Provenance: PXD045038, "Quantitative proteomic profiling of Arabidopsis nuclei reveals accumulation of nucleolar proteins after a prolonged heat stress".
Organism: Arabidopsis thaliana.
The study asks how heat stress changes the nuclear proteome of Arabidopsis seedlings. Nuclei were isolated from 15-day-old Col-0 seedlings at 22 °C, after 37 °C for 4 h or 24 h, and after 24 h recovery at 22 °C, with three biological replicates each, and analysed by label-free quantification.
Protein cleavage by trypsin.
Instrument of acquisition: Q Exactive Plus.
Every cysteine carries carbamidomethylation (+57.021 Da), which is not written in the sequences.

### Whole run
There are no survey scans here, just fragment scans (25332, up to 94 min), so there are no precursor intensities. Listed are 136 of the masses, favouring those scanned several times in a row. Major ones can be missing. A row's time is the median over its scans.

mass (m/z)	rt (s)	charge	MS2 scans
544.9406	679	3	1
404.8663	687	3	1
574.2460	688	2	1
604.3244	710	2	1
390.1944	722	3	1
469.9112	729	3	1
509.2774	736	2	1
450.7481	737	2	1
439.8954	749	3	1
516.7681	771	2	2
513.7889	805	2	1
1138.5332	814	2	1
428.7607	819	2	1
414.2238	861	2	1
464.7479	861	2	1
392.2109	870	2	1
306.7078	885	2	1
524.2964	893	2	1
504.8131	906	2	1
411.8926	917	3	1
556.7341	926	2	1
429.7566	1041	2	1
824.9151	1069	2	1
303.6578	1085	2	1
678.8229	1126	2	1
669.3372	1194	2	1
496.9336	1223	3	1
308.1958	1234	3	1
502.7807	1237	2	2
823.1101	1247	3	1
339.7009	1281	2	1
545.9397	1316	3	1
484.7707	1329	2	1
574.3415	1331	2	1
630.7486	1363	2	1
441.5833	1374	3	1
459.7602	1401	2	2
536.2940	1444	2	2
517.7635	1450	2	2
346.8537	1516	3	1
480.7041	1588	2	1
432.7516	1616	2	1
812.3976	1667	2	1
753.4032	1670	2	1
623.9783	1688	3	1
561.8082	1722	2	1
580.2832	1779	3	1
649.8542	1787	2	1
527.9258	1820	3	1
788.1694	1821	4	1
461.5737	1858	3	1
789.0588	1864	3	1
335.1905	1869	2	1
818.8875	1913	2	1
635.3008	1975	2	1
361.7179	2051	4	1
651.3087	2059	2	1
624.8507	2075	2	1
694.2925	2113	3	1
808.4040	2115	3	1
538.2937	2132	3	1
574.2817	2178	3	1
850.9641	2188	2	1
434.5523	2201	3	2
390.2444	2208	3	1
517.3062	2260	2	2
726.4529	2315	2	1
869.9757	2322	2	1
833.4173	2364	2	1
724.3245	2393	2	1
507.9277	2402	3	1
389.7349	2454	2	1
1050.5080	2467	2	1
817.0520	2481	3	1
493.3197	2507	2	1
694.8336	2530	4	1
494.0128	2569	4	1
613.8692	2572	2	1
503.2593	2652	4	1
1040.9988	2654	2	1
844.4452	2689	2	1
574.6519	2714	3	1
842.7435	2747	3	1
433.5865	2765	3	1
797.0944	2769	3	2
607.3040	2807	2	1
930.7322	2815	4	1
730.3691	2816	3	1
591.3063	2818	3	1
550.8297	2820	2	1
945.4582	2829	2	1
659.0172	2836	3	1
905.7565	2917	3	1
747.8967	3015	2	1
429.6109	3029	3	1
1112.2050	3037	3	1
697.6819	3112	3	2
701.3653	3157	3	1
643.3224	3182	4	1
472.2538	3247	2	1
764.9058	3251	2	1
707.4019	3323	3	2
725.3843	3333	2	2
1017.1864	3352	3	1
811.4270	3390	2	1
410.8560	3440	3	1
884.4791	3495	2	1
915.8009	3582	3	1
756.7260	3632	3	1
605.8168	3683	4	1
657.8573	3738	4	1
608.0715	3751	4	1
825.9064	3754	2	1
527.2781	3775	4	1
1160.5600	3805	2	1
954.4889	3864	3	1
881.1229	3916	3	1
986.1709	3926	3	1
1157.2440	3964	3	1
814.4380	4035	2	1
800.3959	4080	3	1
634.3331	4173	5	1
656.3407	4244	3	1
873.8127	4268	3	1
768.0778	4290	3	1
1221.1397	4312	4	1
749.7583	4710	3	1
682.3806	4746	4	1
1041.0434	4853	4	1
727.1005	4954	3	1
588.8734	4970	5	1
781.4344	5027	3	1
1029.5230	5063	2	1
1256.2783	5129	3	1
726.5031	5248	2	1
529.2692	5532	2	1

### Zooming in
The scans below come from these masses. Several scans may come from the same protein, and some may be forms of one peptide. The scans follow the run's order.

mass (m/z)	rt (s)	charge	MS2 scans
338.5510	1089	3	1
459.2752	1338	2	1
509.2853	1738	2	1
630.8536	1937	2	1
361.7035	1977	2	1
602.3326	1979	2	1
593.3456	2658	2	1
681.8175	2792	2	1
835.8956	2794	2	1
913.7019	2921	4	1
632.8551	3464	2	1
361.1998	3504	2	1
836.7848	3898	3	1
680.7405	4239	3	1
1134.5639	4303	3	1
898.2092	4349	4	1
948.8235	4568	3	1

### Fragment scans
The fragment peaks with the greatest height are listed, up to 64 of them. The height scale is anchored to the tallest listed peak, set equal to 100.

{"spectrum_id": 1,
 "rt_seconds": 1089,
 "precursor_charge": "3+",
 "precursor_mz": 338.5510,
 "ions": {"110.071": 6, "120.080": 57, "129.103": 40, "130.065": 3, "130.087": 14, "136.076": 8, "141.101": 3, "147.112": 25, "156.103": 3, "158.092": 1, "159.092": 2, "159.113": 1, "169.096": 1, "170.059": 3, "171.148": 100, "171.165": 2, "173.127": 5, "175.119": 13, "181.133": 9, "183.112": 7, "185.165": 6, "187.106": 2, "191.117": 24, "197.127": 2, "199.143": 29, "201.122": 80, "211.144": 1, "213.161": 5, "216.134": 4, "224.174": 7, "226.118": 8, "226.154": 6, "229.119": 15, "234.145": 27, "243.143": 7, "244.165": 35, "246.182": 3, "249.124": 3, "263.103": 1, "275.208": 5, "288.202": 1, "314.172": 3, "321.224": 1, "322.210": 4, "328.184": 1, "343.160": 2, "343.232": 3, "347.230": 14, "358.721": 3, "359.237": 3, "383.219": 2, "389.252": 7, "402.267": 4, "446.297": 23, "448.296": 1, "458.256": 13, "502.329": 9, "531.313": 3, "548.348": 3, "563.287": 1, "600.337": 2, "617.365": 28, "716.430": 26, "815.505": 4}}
Fragment matches:
* 147.112 = y1
* 275.208 = y2
* 389.252 = y3
* 502.329 = y4
* 617.365 = y5
* 716.430 = y6
* 358.721 = y6^2
* 815.505 = y7
* 199.143 = b2
* 129.103 = y1-H2O
* 130.087 = y1-NH3
* 600.337 = y5-NH3
* 181.133 = b2-H2O
* 171.148 = a2
* 314.172 = int. VVD
* 343.160 = int. DLN
Putative peptide: VVVVDLNKK - near certain

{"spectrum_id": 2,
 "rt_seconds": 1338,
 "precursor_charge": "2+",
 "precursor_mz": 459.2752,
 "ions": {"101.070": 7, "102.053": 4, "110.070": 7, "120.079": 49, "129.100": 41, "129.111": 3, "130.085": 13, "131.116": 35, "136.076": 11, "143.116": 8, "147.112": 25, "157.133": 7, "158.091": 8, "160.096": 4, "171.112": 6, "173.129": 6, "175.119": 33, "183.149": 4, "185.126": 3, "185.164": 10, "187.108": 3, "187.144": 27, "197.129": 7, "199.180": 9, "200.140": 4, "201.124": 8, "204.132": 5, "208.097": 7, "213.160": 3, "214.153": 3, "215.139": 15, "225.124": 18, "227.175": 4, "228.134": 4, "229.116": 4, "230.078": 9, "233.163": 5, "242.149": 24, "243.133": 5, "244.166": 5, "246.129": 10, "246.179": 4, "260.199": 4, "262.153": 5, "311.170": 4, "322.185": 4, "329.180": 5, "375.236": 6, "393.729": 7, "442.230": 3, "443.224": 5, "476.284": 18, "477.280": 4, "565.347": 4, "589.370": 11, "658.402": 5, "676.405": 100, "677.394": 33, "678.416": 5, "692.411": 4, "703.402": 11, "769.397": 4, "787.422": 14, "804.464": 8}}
Fragment matches:
* 175.119 = y1
* 262.153 = y2
* 375.236 = y3
* 476.284 = y4
* 589.370 = y5
* 676.405 = y6
* 804.464 = y7
* 242.149 = b2
* 329.180 = b3
* 158.091 = y1-NH3
* 787.422 = y7-NH3
* 393.729 = y7-H2O^2
* 225.124 = b2-NH3
* 311.170 = b3-H2O
* 214.153 = a2
* 101.070 = immonium Q
Putative peptide: LQSLTLSR - near certain

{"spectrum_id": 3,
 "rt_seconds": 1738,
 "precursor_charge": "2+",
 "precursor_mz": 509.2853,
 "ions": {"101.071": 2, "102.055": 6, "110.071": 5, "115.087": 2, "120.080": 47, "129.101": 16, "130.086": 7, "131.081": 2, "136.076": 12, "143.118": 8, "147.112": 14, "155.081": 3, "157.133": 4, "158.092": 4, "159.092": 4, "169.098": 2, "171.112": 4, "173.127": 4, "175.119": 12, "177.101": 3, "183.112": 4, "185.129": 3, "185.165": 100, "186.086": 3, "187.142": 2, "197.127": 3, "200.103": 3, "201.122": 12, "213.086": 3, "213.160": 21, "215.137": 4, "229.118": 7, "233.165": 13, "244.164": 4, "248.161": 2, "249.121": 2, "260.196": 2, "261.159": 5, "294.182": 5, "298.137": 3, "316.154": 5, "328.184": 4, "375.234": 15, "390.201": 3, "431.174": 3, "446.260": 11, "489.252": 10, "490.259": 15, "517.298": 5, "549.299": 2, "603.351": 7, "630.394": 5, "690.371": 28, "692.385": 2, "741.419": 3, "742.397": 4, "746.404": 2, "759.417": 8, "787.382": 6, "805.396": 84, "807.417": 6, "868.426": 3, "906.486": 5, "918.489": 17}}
Fragment matches:
* 175.119 = y1
* 375.234 = y3
* 490.259 = y4
* 603.351 = y5
* 690.371 = y6
* 805.396 = y7
* 918.489 = y8
* 213.160 = b2
* 328.184 = b3
* 158.092 = y1-NH3
* 787.382 = y7-H2O
* 185.165 = a2
* 173.127 = int. SL-CO
* 183.112 = int. SL-H2O
* 201.122 = int. SL
* 229.118 = int. LD
* 431.174 = int. DSLD
Putative peptide: VLDSLDLSR - near certain

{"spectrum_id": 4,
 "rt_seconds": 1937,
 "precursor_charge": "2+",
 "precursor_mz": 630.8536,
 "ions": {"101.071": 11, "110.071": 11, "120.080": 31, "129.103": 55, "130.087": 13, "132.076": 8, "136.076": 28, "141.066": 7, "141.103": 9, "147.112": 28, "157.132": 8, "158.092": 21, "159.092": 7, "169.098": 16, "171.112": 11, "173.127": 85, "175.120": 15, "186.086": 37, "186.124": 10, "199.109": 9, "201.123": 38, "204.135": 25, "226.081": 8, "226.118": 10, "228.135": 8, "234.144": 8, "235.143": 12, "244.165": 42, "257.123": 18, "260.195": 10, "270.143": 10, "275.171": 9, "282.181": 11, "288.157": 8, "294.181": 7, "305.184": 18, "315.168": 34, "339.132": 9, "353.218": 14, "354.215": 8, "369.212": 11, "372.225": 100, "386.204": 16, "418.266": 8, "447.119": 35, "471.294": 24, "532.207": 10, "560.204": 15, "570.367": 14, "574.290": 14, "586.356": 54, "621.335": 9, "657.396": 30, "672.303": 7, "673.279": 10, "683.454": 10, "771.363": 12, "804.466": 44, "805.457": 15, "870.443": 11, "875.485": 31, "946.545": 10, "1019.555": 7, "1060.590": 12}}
Fragment matches:
* 147.112 = y1
* 234.144 = y2
* 305.184 = y3
* 418.266 = y4
* 586.356 = y6
* 657.396 = y7
* 804.466 = y8
* 875.485 = y9
* 946.545 = y10
* 1060.590 = y11
* 201.123 = b2
* 315.168 = b3
* 386.204 = b4
* 129.103 = y1-H2O
* 130.087 = y1-NH3
* 288.157 = y3-NH3
* 471.294 = y5-H2O
* 173.127 = a2
* 257.123 = int. NAA
* 282.181 = int. PAI
* 353.218 = int. APAI
* 120.080 = immonium F
Putative peptide: SINAAFAPAIASK - near certain

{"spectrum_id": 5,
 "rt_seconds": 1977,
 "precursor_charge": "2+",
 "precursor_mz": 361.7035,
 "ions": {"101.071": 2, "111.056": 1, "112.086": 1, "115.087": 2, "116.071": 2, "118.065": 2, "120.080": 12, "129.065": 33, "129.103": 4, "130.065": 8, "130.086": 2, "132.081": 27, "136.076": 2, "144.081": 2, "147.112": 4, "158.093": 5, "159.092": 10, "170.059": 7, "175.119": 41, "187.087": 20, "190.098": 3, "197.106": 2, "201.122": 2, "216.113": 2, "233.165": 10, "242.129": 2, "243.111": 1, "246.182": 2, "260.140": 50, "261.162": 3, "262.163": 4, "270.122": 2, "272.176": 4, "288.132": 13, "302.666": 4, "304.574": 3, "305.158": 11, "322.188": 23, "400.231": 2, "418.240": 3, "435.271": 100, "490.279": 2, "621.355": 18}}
Fragment matches:
* 175.119 = y1
* 272.176 = y2
* 400.231 = y3
* 129.065 = b2
* 158.093 = y1-NH3
* 111.056 = b2-H2O
* 305.158 = b4-H2O
* 101.071 = a2
* 112.086 = immonium R-NH3
Putative peptide: GAPPQPR - long shot

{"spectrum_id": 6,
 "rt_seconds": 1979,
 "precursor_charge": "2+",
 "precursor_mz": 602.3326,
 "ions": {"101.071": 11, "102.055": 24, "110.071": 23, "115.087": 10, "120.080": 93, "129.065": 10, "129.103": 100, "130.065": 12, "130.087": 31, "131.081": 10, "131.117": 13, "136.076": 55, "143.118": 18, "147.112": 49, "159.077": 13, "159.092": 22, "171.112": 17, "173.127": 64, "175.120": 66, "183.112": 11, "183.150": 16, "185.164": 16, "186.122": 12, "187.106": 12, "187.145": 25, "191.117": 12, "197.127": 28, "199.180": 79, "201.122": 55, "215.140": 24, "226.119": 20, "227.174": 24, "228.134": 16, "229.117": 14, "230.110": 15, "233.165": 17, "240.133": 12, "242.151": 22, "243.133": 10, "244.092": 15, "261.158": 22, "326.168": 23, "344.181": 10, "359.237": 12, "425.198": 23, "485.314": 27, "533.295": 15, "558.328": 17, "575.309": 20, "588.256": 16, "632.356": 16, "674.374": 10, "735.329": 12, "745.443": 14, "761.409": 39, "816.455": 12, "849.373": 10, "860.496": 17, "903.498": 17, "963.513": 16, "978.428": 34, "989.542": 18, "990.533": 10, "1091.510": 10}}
Fragment matches:
* 175.120 = y1
* 575.309 = y5
* 674.374 = y6
* 761.409 = y7
* 860.496 = y8
* 989.542 = y9
* 215.140 = b2
* 344.181 = b3
* 197.127 = b2-H2O
* 326.168 = b3-H2O
* 187.145 = a2
* 102.055 = immonium E
Putative peptide: LTEVSVADLTR - near certain

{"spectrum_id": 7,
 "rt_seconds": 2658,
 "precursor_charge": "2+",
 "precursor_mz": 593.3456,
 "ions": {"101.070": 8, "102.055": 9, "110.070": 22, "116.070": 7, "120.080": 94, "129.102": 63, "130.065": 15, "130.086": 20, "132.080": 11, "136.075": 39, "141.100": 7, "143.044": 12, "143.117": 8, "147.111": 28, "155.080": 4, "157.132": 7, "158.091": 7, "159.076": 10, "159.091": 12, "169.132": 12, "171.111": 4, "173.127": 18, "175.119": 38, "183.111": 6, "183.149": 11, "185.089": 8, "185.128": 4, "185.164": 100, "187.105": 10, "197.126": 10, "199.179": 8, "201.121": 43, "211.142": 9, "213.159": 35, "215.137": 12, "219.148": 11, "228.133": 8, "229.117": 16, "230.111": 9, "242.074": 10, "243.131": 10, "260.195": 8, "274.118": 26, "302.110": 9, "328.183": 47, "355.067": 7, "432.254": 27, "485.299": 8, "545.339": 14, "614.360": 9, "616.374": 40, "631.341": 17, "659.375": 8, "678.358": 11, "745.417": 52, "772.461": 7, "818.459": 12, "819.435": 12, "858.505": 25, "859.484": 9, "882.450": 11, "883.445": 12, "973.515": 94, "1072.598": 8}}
Fragment matches:
* 175.119 = y1
* 432.254 = y4
* 545.339 = y5
* 616.374 = y6
* 745.417 = y7
* 858.505 = y8
* 973.515 = y9
* 1072.598 = y10
* 213.159 = b2
* 328.183 = b3
* 158.091 = y1-NH3
* 185.164 = a2
* 102.055 = immonium E
Putative peptide: LVDIEALGLSR - near certain

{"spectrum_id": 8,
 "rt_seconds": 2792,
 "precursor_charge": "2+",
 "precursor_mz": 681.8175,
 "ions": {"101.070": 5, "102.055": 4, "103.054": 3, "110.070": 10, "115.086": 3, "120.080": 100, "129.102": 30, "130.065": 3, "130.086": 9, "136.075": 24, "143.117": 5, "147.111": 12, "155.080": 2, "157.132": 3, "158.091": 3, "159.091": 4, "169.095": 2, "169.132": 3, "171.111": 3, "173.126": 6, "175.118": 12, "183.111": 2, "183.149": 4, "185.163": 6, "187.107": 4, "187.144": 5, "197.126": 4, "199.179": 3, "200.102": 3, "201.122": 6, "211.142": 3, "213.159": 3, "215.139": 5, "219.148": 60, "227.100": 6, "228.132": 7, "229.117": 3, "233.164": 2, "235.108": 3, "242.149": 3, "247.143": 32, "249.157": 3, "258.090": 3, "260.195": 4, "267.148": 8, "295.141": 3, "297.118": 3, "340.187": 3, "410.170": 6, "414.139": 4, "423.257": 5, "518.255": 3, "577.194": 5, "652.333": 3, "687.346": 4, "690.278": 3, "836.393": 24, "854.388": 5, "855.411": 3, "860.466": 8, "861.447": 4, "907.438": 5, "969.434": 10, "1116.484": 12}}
Fragment matches: none made
Putative peptide: no confident match

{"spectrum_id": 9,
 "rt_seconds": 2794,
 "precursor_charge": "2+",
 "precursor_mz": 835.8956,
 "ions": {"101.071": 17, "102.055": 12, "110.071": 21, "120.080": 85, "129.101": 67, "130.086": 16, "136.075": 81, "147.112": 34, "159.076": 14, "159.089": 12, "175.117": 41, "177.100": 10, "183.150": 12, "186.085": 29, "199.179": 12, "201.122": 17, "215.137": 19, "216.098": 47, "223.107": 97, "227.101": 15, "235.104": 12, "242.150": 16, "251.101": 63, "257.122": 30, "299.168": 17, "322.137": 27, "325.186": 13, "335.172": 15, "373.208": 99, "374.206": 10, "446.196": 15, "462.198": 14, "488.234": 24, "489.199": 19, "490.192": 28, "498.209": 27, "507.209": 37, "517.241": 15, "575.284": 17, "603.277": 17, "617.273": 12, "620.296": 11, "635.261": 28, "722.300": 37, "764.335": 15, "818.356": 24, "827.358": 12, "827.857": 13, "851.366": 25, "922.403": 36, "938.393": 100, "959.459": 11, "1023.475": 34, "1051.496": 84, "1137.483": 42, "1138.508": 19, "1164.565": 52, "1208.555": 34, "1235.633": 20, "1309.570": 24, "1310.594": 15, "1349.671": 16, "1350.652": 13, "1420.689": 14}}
Fragment matches:
* 147.112 = y1
* 373.208 = y3
* 488.234 = y4
* 617.273 = y5
* 764.335 = y6
* 851.366 = y7
* 938.393 = y8
* 1051.496 = y9
* 1164.565 = y10
* 1235.633 = y11
* 1349.671 = y12
* 1420.689 = y13
* 251.101 = b2
* 322.137 = b3
* 507.209 = b5
* 620.296 = b6
* 129.101 = y1-H2O
* 130.086 = y1-NH3
* 517.241 = y9-H2O^2
* 489.199 = b5-H2O
* 490.192 = b5-NH3
* 603.277 = b6-NH3
* 223.107 = a2
* 186.085 = int. AN
* 201.122 = int. IS
* 227.101 = int. PE
* 235.104 = int. YA
* 257.122 = int. ANA
* 299.168 = int. NAL
* 102.055 = immonium E
* 120.080 = immonium F
* 136.075 = immonium Y
Putative peptide: SYANALISSFEDPEK - near certain

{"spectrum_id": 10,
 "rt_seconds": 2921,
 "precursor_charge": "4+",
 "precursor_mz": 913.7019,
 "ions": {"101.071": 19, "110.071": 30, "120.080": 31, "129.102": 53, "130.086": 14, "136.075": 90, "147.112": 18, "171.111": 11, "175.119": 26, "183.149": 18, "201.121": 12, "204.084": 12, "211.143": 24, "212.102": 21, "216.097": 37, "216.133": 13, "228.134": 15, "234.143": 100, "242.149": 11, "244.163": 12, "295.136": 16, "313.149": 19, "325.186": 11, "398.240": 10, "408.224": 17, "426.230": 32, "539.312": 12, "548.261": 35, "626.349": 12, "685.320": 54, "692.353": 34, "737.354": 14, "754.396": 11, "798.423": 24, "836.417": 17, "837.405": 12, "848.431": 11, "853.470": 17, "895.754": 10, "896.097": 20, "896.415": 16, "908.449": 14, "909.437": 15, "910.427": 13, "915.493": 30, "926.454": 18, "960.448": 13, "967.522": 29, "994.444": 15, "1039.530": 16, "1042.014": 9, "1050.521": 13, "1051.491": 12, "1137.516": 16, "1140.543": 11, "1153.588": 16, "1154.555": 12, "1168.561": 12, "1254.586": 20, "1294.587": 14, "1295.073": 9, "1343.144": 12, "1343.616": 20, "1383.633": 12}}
Fragment matches:
* 147.112 = y1
* 234.143 = y2
* 548.261 = y6
* 685.320 = y7
* 798.423 = y8
* 926.454 = y9
* 1039.530 = y10
* 1153.588 = y11
* 960.448 = y18^2
* 1042.014 = y19^2
* 1294.587 = y24^2
* 1343.144 = y25^2
* 895.754 = y25^3
* 211.143 = b2
* 325.186 = b3
* 426.230 = b4
* 539.312 = b5
* 626.349 = b6
* 754.396 = b7
* 853.470 = b8
* 967.522 = b9
* 1168.561 = b22^2
* 129.102 = y1-H2O
* 130.086 = y1-NH3
* 216.133 = y2-H2O
* 908.449 = y9-H2O
* 837.405 = y16-H2O^2
* 1137.516 = y21-NH3^2
* 408.224 = b4-H2O
* 183.149 = a2
* 398.240 = a4
* 909.437 = precursor-NH3^4
* 201.121 = int. LS
* 212.102 = int. PN
* 216.097 = int. NT
* 228.134 = int. QV
* 242.149 = int. LQ
* 295.136 = int. PNT-H2O
* 313.149 = int. PNT
* 101.071 = immonium Q
* 110.071 = immonium H
* 120.080 = immonium F
* 136.075 = immonium Y
Putative peptide: LPNTLSQVNPPEAAHYIDGFGNYNLQIHGAADSK - near certain

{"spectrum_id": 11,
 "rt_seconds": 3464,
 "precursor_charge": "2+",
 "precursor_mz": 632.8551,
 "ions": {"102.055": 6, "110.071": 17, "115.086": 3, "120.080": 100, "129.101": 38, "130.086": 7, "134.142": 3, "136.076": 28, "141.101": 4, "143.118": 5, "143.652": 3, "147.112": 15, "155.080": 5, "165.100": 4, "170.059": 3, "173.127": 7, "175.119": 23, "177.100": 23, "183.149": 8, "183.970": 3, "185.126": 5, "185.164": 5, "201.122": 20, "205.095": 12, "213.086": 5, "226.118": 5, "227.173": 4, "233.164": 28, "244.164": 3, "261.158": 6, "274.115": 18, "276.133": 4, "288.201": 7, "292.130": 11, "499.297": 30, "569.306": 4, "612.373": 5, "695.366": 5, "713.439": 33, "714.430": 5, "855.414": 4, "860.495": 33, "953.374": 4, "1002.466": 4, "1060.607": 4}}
Fragment matches:
* 175.119 = y1
* 499.297 = y4
* 612.373 = y5
* 713.439 = y6
* 860.495 = y7
* 1060.607 = y9
* 205.095 = b2
* 292.130 = b3
* 274.115 = b3-H2O
* 177.100 = a2
* 173.127 = int. SL-CO
* 201.122 = int. SL
* 226.118 = int. PQ
* 233.164 = int. LF-CO
* 261.158 = int. LF
* 120.080 = immonium F
Putative peptide: GFSLFTLPQVR - near certain

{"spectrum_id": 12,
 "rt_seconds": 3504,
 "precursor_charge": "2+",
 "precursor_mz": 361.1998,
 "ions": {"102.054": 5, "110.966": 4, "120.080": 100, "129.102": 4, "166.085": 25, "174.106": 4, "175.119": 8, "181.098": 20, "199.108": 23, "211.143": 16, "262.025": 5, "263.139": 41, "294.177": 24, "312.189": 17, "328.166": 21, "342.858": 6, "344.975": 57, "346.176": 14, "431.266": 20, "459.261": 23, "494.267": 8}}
Fragment matches: none made
Putative peptide: unidentified

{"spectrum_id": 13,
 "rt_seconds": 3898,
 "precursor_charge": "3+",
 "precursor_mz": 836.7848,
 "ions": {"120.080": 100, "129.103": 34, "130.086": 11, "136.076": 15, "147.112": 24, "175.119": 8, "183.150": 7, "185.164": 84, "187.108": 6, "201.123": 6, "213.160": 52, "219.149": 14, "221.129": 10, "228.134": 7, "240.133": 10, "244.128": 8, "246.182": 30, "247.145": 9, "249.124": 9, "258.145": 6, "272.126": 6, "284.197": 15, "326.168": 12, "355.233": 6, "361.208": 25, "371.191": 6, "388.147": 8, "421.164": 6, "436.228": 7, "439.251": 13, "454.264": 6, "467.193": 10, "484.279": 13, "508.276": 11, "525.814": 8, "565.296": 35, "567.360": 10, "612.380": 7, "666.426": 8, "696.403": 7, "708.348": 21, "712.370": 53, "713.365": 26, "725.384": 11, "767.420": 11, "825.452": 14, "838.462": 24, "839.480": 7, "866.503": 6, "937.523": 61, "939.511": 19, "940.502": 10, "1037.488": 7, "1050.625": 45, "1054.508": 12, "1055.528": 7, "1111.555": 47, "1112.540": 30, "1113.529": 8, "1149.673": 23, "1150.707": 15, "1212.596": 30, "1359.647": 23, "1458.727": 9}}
Fragment matches:
* 147.112 = y1
* 246.182 = y2
* 361.208 = y3
* 508.276 = y4
* 565.296 = y5
* 712.370 = y6
* 825.452 = y7
* 939.511 = y8
* 1054.508 = y9
* 1111.555 = y10
* 1212.596 = y11
* 1359.647 = y12
* 1458.727 = y13
* 213.160 = b2
* 284.197 = b3
* 355.233 = b4
* 484.279 = b5
* 612.380 = b6
* 937.523 = b9
* 1050.625 = b10
* 525.814 = b10^2
* 1149.673 = b11
* 129.103 = y1-H2O
* 130.086 = y1-NH3
* 1037.488 = y9-NH3
* 185.164 = a2
* 219.149 = int. VF-CO
* 221.129 = int. FT-CO
* 228.134 = int. NI
* 240.133 = int. EK-H2O
* 247.145 = int. VF
* 249.124 = int. FT
* 258.145 = int. EK
* 272.126 = int. AAE
* 388.147 = int. TGDN
* 454.264 = int. KPDL
* 467.193 = int. FGFD
* 120.080 = immonium F
Putative peptide: VIAAEKPDLIVFTGDNIFGFDVK - near certain

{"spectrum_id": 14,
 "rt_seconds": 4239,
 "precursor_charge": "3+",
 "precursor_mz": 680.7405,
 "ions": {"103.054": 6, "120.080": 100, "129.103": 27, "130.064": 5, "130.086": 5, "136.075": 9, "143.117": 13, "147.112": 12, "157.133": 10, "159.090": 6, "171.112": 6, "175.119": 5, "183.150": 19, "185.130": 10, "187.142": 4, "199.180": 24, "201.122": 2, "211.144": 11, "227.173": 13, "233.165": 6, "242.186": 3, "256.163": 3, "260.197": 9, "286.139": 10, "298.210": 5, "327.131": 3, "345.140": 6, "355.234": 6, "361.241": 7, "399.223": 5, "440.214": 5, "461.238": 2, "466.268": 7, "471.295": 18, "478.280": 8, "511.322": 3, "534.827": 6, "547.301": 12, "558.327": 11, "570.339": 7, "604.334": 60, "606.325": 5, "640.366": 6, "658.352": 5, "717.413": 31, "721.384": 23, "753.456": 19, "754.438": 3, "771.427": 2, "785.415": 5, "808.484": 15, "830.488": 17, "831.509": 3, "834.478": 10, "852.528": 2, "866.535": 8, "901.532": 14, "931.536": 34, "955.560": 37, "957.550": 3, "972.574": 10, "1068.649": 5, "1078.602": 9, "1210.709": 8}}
Fragment matches:
* 147.112 = y1
* 260.197 = y2
* 361.241 = y3
* 547.301 = y5
* 604.334 = y6
* 717.413 = y7
* 830.488 = y8
* 901.532 = y9
* 972.574 = y10
* 185.130 = b2
* 298.210 = b3
* 808.484 = b8
* 955.560 = b9
* 478.280 = b9^2
* 1068.649 = b10
* 534.827 = b10^2
* 570.339 = b11^2
* 1210.709 = b12
* 129.103 = y1-H2O
* 130.086 = y1-NH3
* 242.186 = y2-H2O
* 157.133 = a2
* 143.117 = int. GL-CO
* 171.112 = int. GL
* 199.180 = int. IL-CO
* 227.173 = int. IL
* 256.163 = int. LAA
* 286.139 = int. DGL
* 345.140 = int. GGET
* 355.234 = int. AILG
* 120.080 = immonium F
Putative peptide: LALKPDGLFLAAILGGETLK - near certain

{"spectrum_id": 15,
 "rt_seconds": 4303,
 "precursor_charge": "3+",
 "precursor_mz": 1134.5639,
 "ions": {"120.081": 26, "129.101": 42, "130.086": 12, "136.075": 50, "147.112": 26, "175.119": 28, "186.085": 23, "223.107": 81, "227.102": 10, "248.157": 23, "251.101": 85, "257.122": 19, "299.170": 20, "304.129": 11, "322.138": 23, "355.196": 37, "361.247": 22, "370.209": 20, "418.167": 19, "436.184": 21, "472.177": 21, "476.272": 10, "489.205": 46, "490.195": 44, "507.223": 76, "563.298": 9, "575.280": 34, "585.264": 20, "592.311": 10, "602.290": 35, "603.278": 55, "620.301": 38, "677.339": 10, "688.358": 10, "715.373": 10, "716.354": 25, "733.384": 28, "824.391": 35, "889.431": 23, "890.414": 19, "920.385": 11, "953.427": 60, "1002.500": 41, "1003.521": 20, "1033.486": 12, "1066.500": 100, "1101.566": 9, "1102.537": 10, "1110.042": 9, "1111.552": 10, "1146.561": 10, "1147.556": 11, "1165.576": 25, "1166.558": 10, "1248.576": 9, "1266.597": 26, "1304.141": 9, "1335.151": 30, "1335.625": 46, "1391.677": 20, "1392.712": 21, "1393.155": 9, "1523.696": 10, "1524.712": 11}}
Against scan 9, the neutral mass is about 1730.89 Da heavier. Shared peaks include scan 9's b2, b3, b6 and y1.
Fragment matches:
* 147.112 = y1
* 248.157 = y2
* 361.247 = y3
* 476.272 = y4
* 563.298 = y5
* 677.339 = y6
* 824.391 = y7
* 953.427 = y8
* 1066.500 = y9
* 1165.576 = y10
* 1266.597 = y11
* 1523.696 = y13
* 1110.042 = y19^2
* 1335.151 = y23^2
* 1391.677 = y24^2
* 251.101 = b2
* 322.138 = b3
* 436.184 = b4
* 507.223 = b5
* 620.301 = b6
* 733.384 = b7
* 1524.712 = b14
* 129.101 = y1-H2O
* 130.086 = y1-NH3
* 1002.500 = y9-CH4SO
* 1147.556 = y10-H2O
* 1101.566 = y19-NH3^2
* 304.129 = b3-H2O
* 418.167 = b4-H2O
* 489.205 = b5-H2O
* 490.195 = b5-NH3
* 602.290 = b6-H2O
* 603.278 = b6-NH3
* 715.373 = b7-H2O
* 716.354 = b7-NH3
* 889.431 = b9-H2O
* 890.414 = b9-NH3
* 1166.558 = b11-NH3
* 223.107 = a2
* 186.085 = int. AN
* 227.102 = int. PE
* 257.122 = int. ANA
* 299.170 = int. NAL
* 355.196 = int. PEK
* 370.209 = int. ANAL
* 120.081 = immonium F
* 136.075 = immonium Y
Putative peptide: SYANALISSFEDPEKILEQTVIEM(+15.99)NSDLTK - near certain

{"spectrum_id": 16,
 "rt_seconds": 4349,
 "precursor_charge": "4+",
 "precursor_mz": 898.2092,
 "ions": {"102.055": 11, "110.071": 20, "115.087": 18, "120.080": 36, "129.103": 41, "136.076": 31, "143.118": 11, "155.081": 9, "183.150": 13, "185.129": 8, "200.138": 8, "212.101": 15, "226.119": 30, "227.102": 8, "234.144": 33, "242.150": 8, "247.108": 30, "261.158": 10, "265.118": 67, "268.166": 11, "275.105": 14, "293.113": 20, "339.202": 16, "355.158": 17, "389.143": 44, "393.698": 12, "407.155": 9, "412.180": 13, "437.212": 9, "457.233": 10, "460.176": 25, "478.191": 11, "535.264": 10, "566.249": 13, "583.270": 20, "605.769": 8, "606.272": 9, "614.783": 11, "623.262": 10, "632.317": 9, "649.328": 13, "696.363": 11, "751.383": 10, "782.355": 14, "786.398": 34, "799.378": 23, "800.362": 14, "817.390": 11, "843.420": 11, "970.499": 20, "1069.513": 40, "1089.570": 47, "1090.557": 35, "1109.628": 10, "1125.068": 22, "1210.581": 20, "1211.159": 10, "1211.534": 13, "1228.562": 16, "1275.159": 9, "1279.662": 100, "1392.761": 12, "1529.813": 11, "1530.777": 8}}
Fragment matches:
* 234.144 = y2
* 583.270 = y5
* 696.363 = y6
* 843.420 = y7
* 1069.513 = y9
* 535.264 = y9^2
* 1279.662 = y11
* 1392.761 = y12
* 1529.813 = y13
* 1089.570 = y19^2
* 1125.068 = y20^2
* 293.113 = b2
* 407.155 = b3
* 478.191 = b4
* 817.390 = b7
* 1228.562 = b11
* 614.783 = b11^2
* 129.103 = y1-H2O
* 566.249 = y5-NH3
* 275.105 = b2-H2O
* 389.143 = b3-H2O
* 460.176 = b4-H2O
* 799.378 = b7-H2O
* 800.362 = b7-NH3
* 1211.534 = b11-NH3
* 605.769 = b11-H2O^2
* 606.272 = b11-NH3^2
* 102.055 = a1
* 265.118 = a2
* 155.081 = int. PG
* 185.129 = int. IA
* 200.138 = int. AK
* 212.101 = int. PN
* 226.119 = int. PQ
* 227.102 = int. PE
* 242.150 = int. GIA
* 261.158 = int. FL
* 268.166 = int. PGL
* 339.202 = int. GIAP
* 412.180 = int. PQEG
* 437.212 = int. PNPQ
* 110.071 = immonium H
* 120.080 = immonium F
* 136.076 = immonium Y
Putative peptide: EYNAKPNPQEGIAPGLAYFHIPLPEFLSFDSK - very likely

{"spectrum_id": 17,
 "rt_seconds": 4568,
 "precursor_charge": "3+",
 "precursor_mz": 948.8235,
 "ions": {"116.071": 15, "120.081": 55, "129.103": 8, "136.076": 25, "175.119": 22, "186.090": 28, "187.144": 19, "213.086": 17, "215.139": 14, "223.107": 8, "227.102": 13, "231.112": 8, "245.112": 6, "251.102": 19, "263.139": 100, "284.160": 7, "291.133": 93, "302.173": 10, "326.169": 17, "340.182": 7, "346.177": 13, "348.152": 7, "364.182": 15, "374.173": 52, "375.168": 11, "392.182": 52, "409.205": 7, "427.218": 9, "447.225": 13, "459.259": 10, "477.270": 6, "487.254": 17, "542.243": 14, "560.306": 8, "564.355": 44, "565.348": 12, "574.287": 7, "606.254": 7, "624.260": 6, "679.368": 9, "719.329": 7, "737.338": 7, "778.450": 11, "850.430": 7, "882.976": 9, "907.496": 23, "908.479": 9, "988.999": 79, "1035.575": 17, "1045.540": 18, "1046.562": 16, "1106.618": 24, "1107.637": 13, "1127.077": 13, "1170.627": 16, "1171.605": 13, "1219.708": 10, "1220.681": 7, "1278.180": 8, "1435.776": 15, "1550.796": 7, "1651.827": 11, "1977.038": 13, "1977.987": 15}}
Fragment matches: none made
Putative peptide: unknown

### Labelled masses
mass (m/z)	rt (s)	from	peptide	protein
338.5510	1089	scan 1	VVVVDLNKK	PAP29
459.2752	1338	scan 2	LQSLTLSR	Leucine-rich repeat (LRR) family protein (Q9FW48)
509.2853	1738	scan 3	VLDSLDLSR	Leucine-rich repeat (LRR) family protein (Q9FW48)
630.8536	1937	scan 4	SINAAFAPAIASK	PAP29
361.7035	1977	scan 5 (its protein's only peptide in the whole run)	GAPPQPR (only a guess)	CRK4, if the peptide is right (rests on one peptide)
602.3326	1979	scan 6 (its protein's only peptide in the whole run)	LTEVSVADLTR	RAS1 (rests on one peptide)
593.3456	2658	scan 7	LVDIEALGLSR	hypothetical protein (A0A7G2EFV0)
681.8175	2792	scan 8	unknown	-
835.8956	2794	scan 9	SYANALISSFEDPEK	VIPP1
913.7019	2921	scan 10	LPNTLSQVNPPEAAHYIDGFGNYNLQIHGAADSK	PAP29
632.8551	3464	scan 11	GFSLFTLPQVR	hypothetical protein (A0A7G2EFV0)
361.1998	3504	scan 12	unknown	-
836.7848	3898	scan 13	VIAAEKPDLIVFTGDNIFGFDVK	PAP29
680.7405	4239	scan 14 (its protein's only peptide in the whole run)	LALKPDGLFLAAILGGETLK	At1g22800 (rests on one peptide)
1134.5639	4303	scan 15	SYANALISSFEDPEKILEQTVIEM(+15.99)NSDLTK	VIPP1
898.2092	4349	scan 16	EYNAKPNPQEGIAPGLAYFHIPLPEFLSFDSK	PAP29
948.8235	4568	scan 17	unknown	-

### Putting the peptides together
- Scans 1, 4, 10, 13 and 16: 5 peptides of Probable inactive purple acid phosphatase 29 (PAP29, Q9FMK9). These scans cover residues 88-110, 115-127, 155-188, 235-266 and 340-348 of its 389 residues.
- Scans 2 and 3: 2 peptides of Leucine-rich repeat (LRR) family protein (At1g33600, Q9FW48). These scans cover residues 224-231 and 272-280 of its 478 residues.
- Scans 7 and 11: 2 peptides of hypothetical protein (AT9943_LOCUS9299, A0A7G2EFV0). These scans cover residues 215-225 and 239-249 of its 288 residues.
- Scans 9 and 15: 2 peptides of Membrane-associated protein VIPP1, chloroplastic (VIPP1, O80796). These scans cover residues 84-113 of its 330 residues.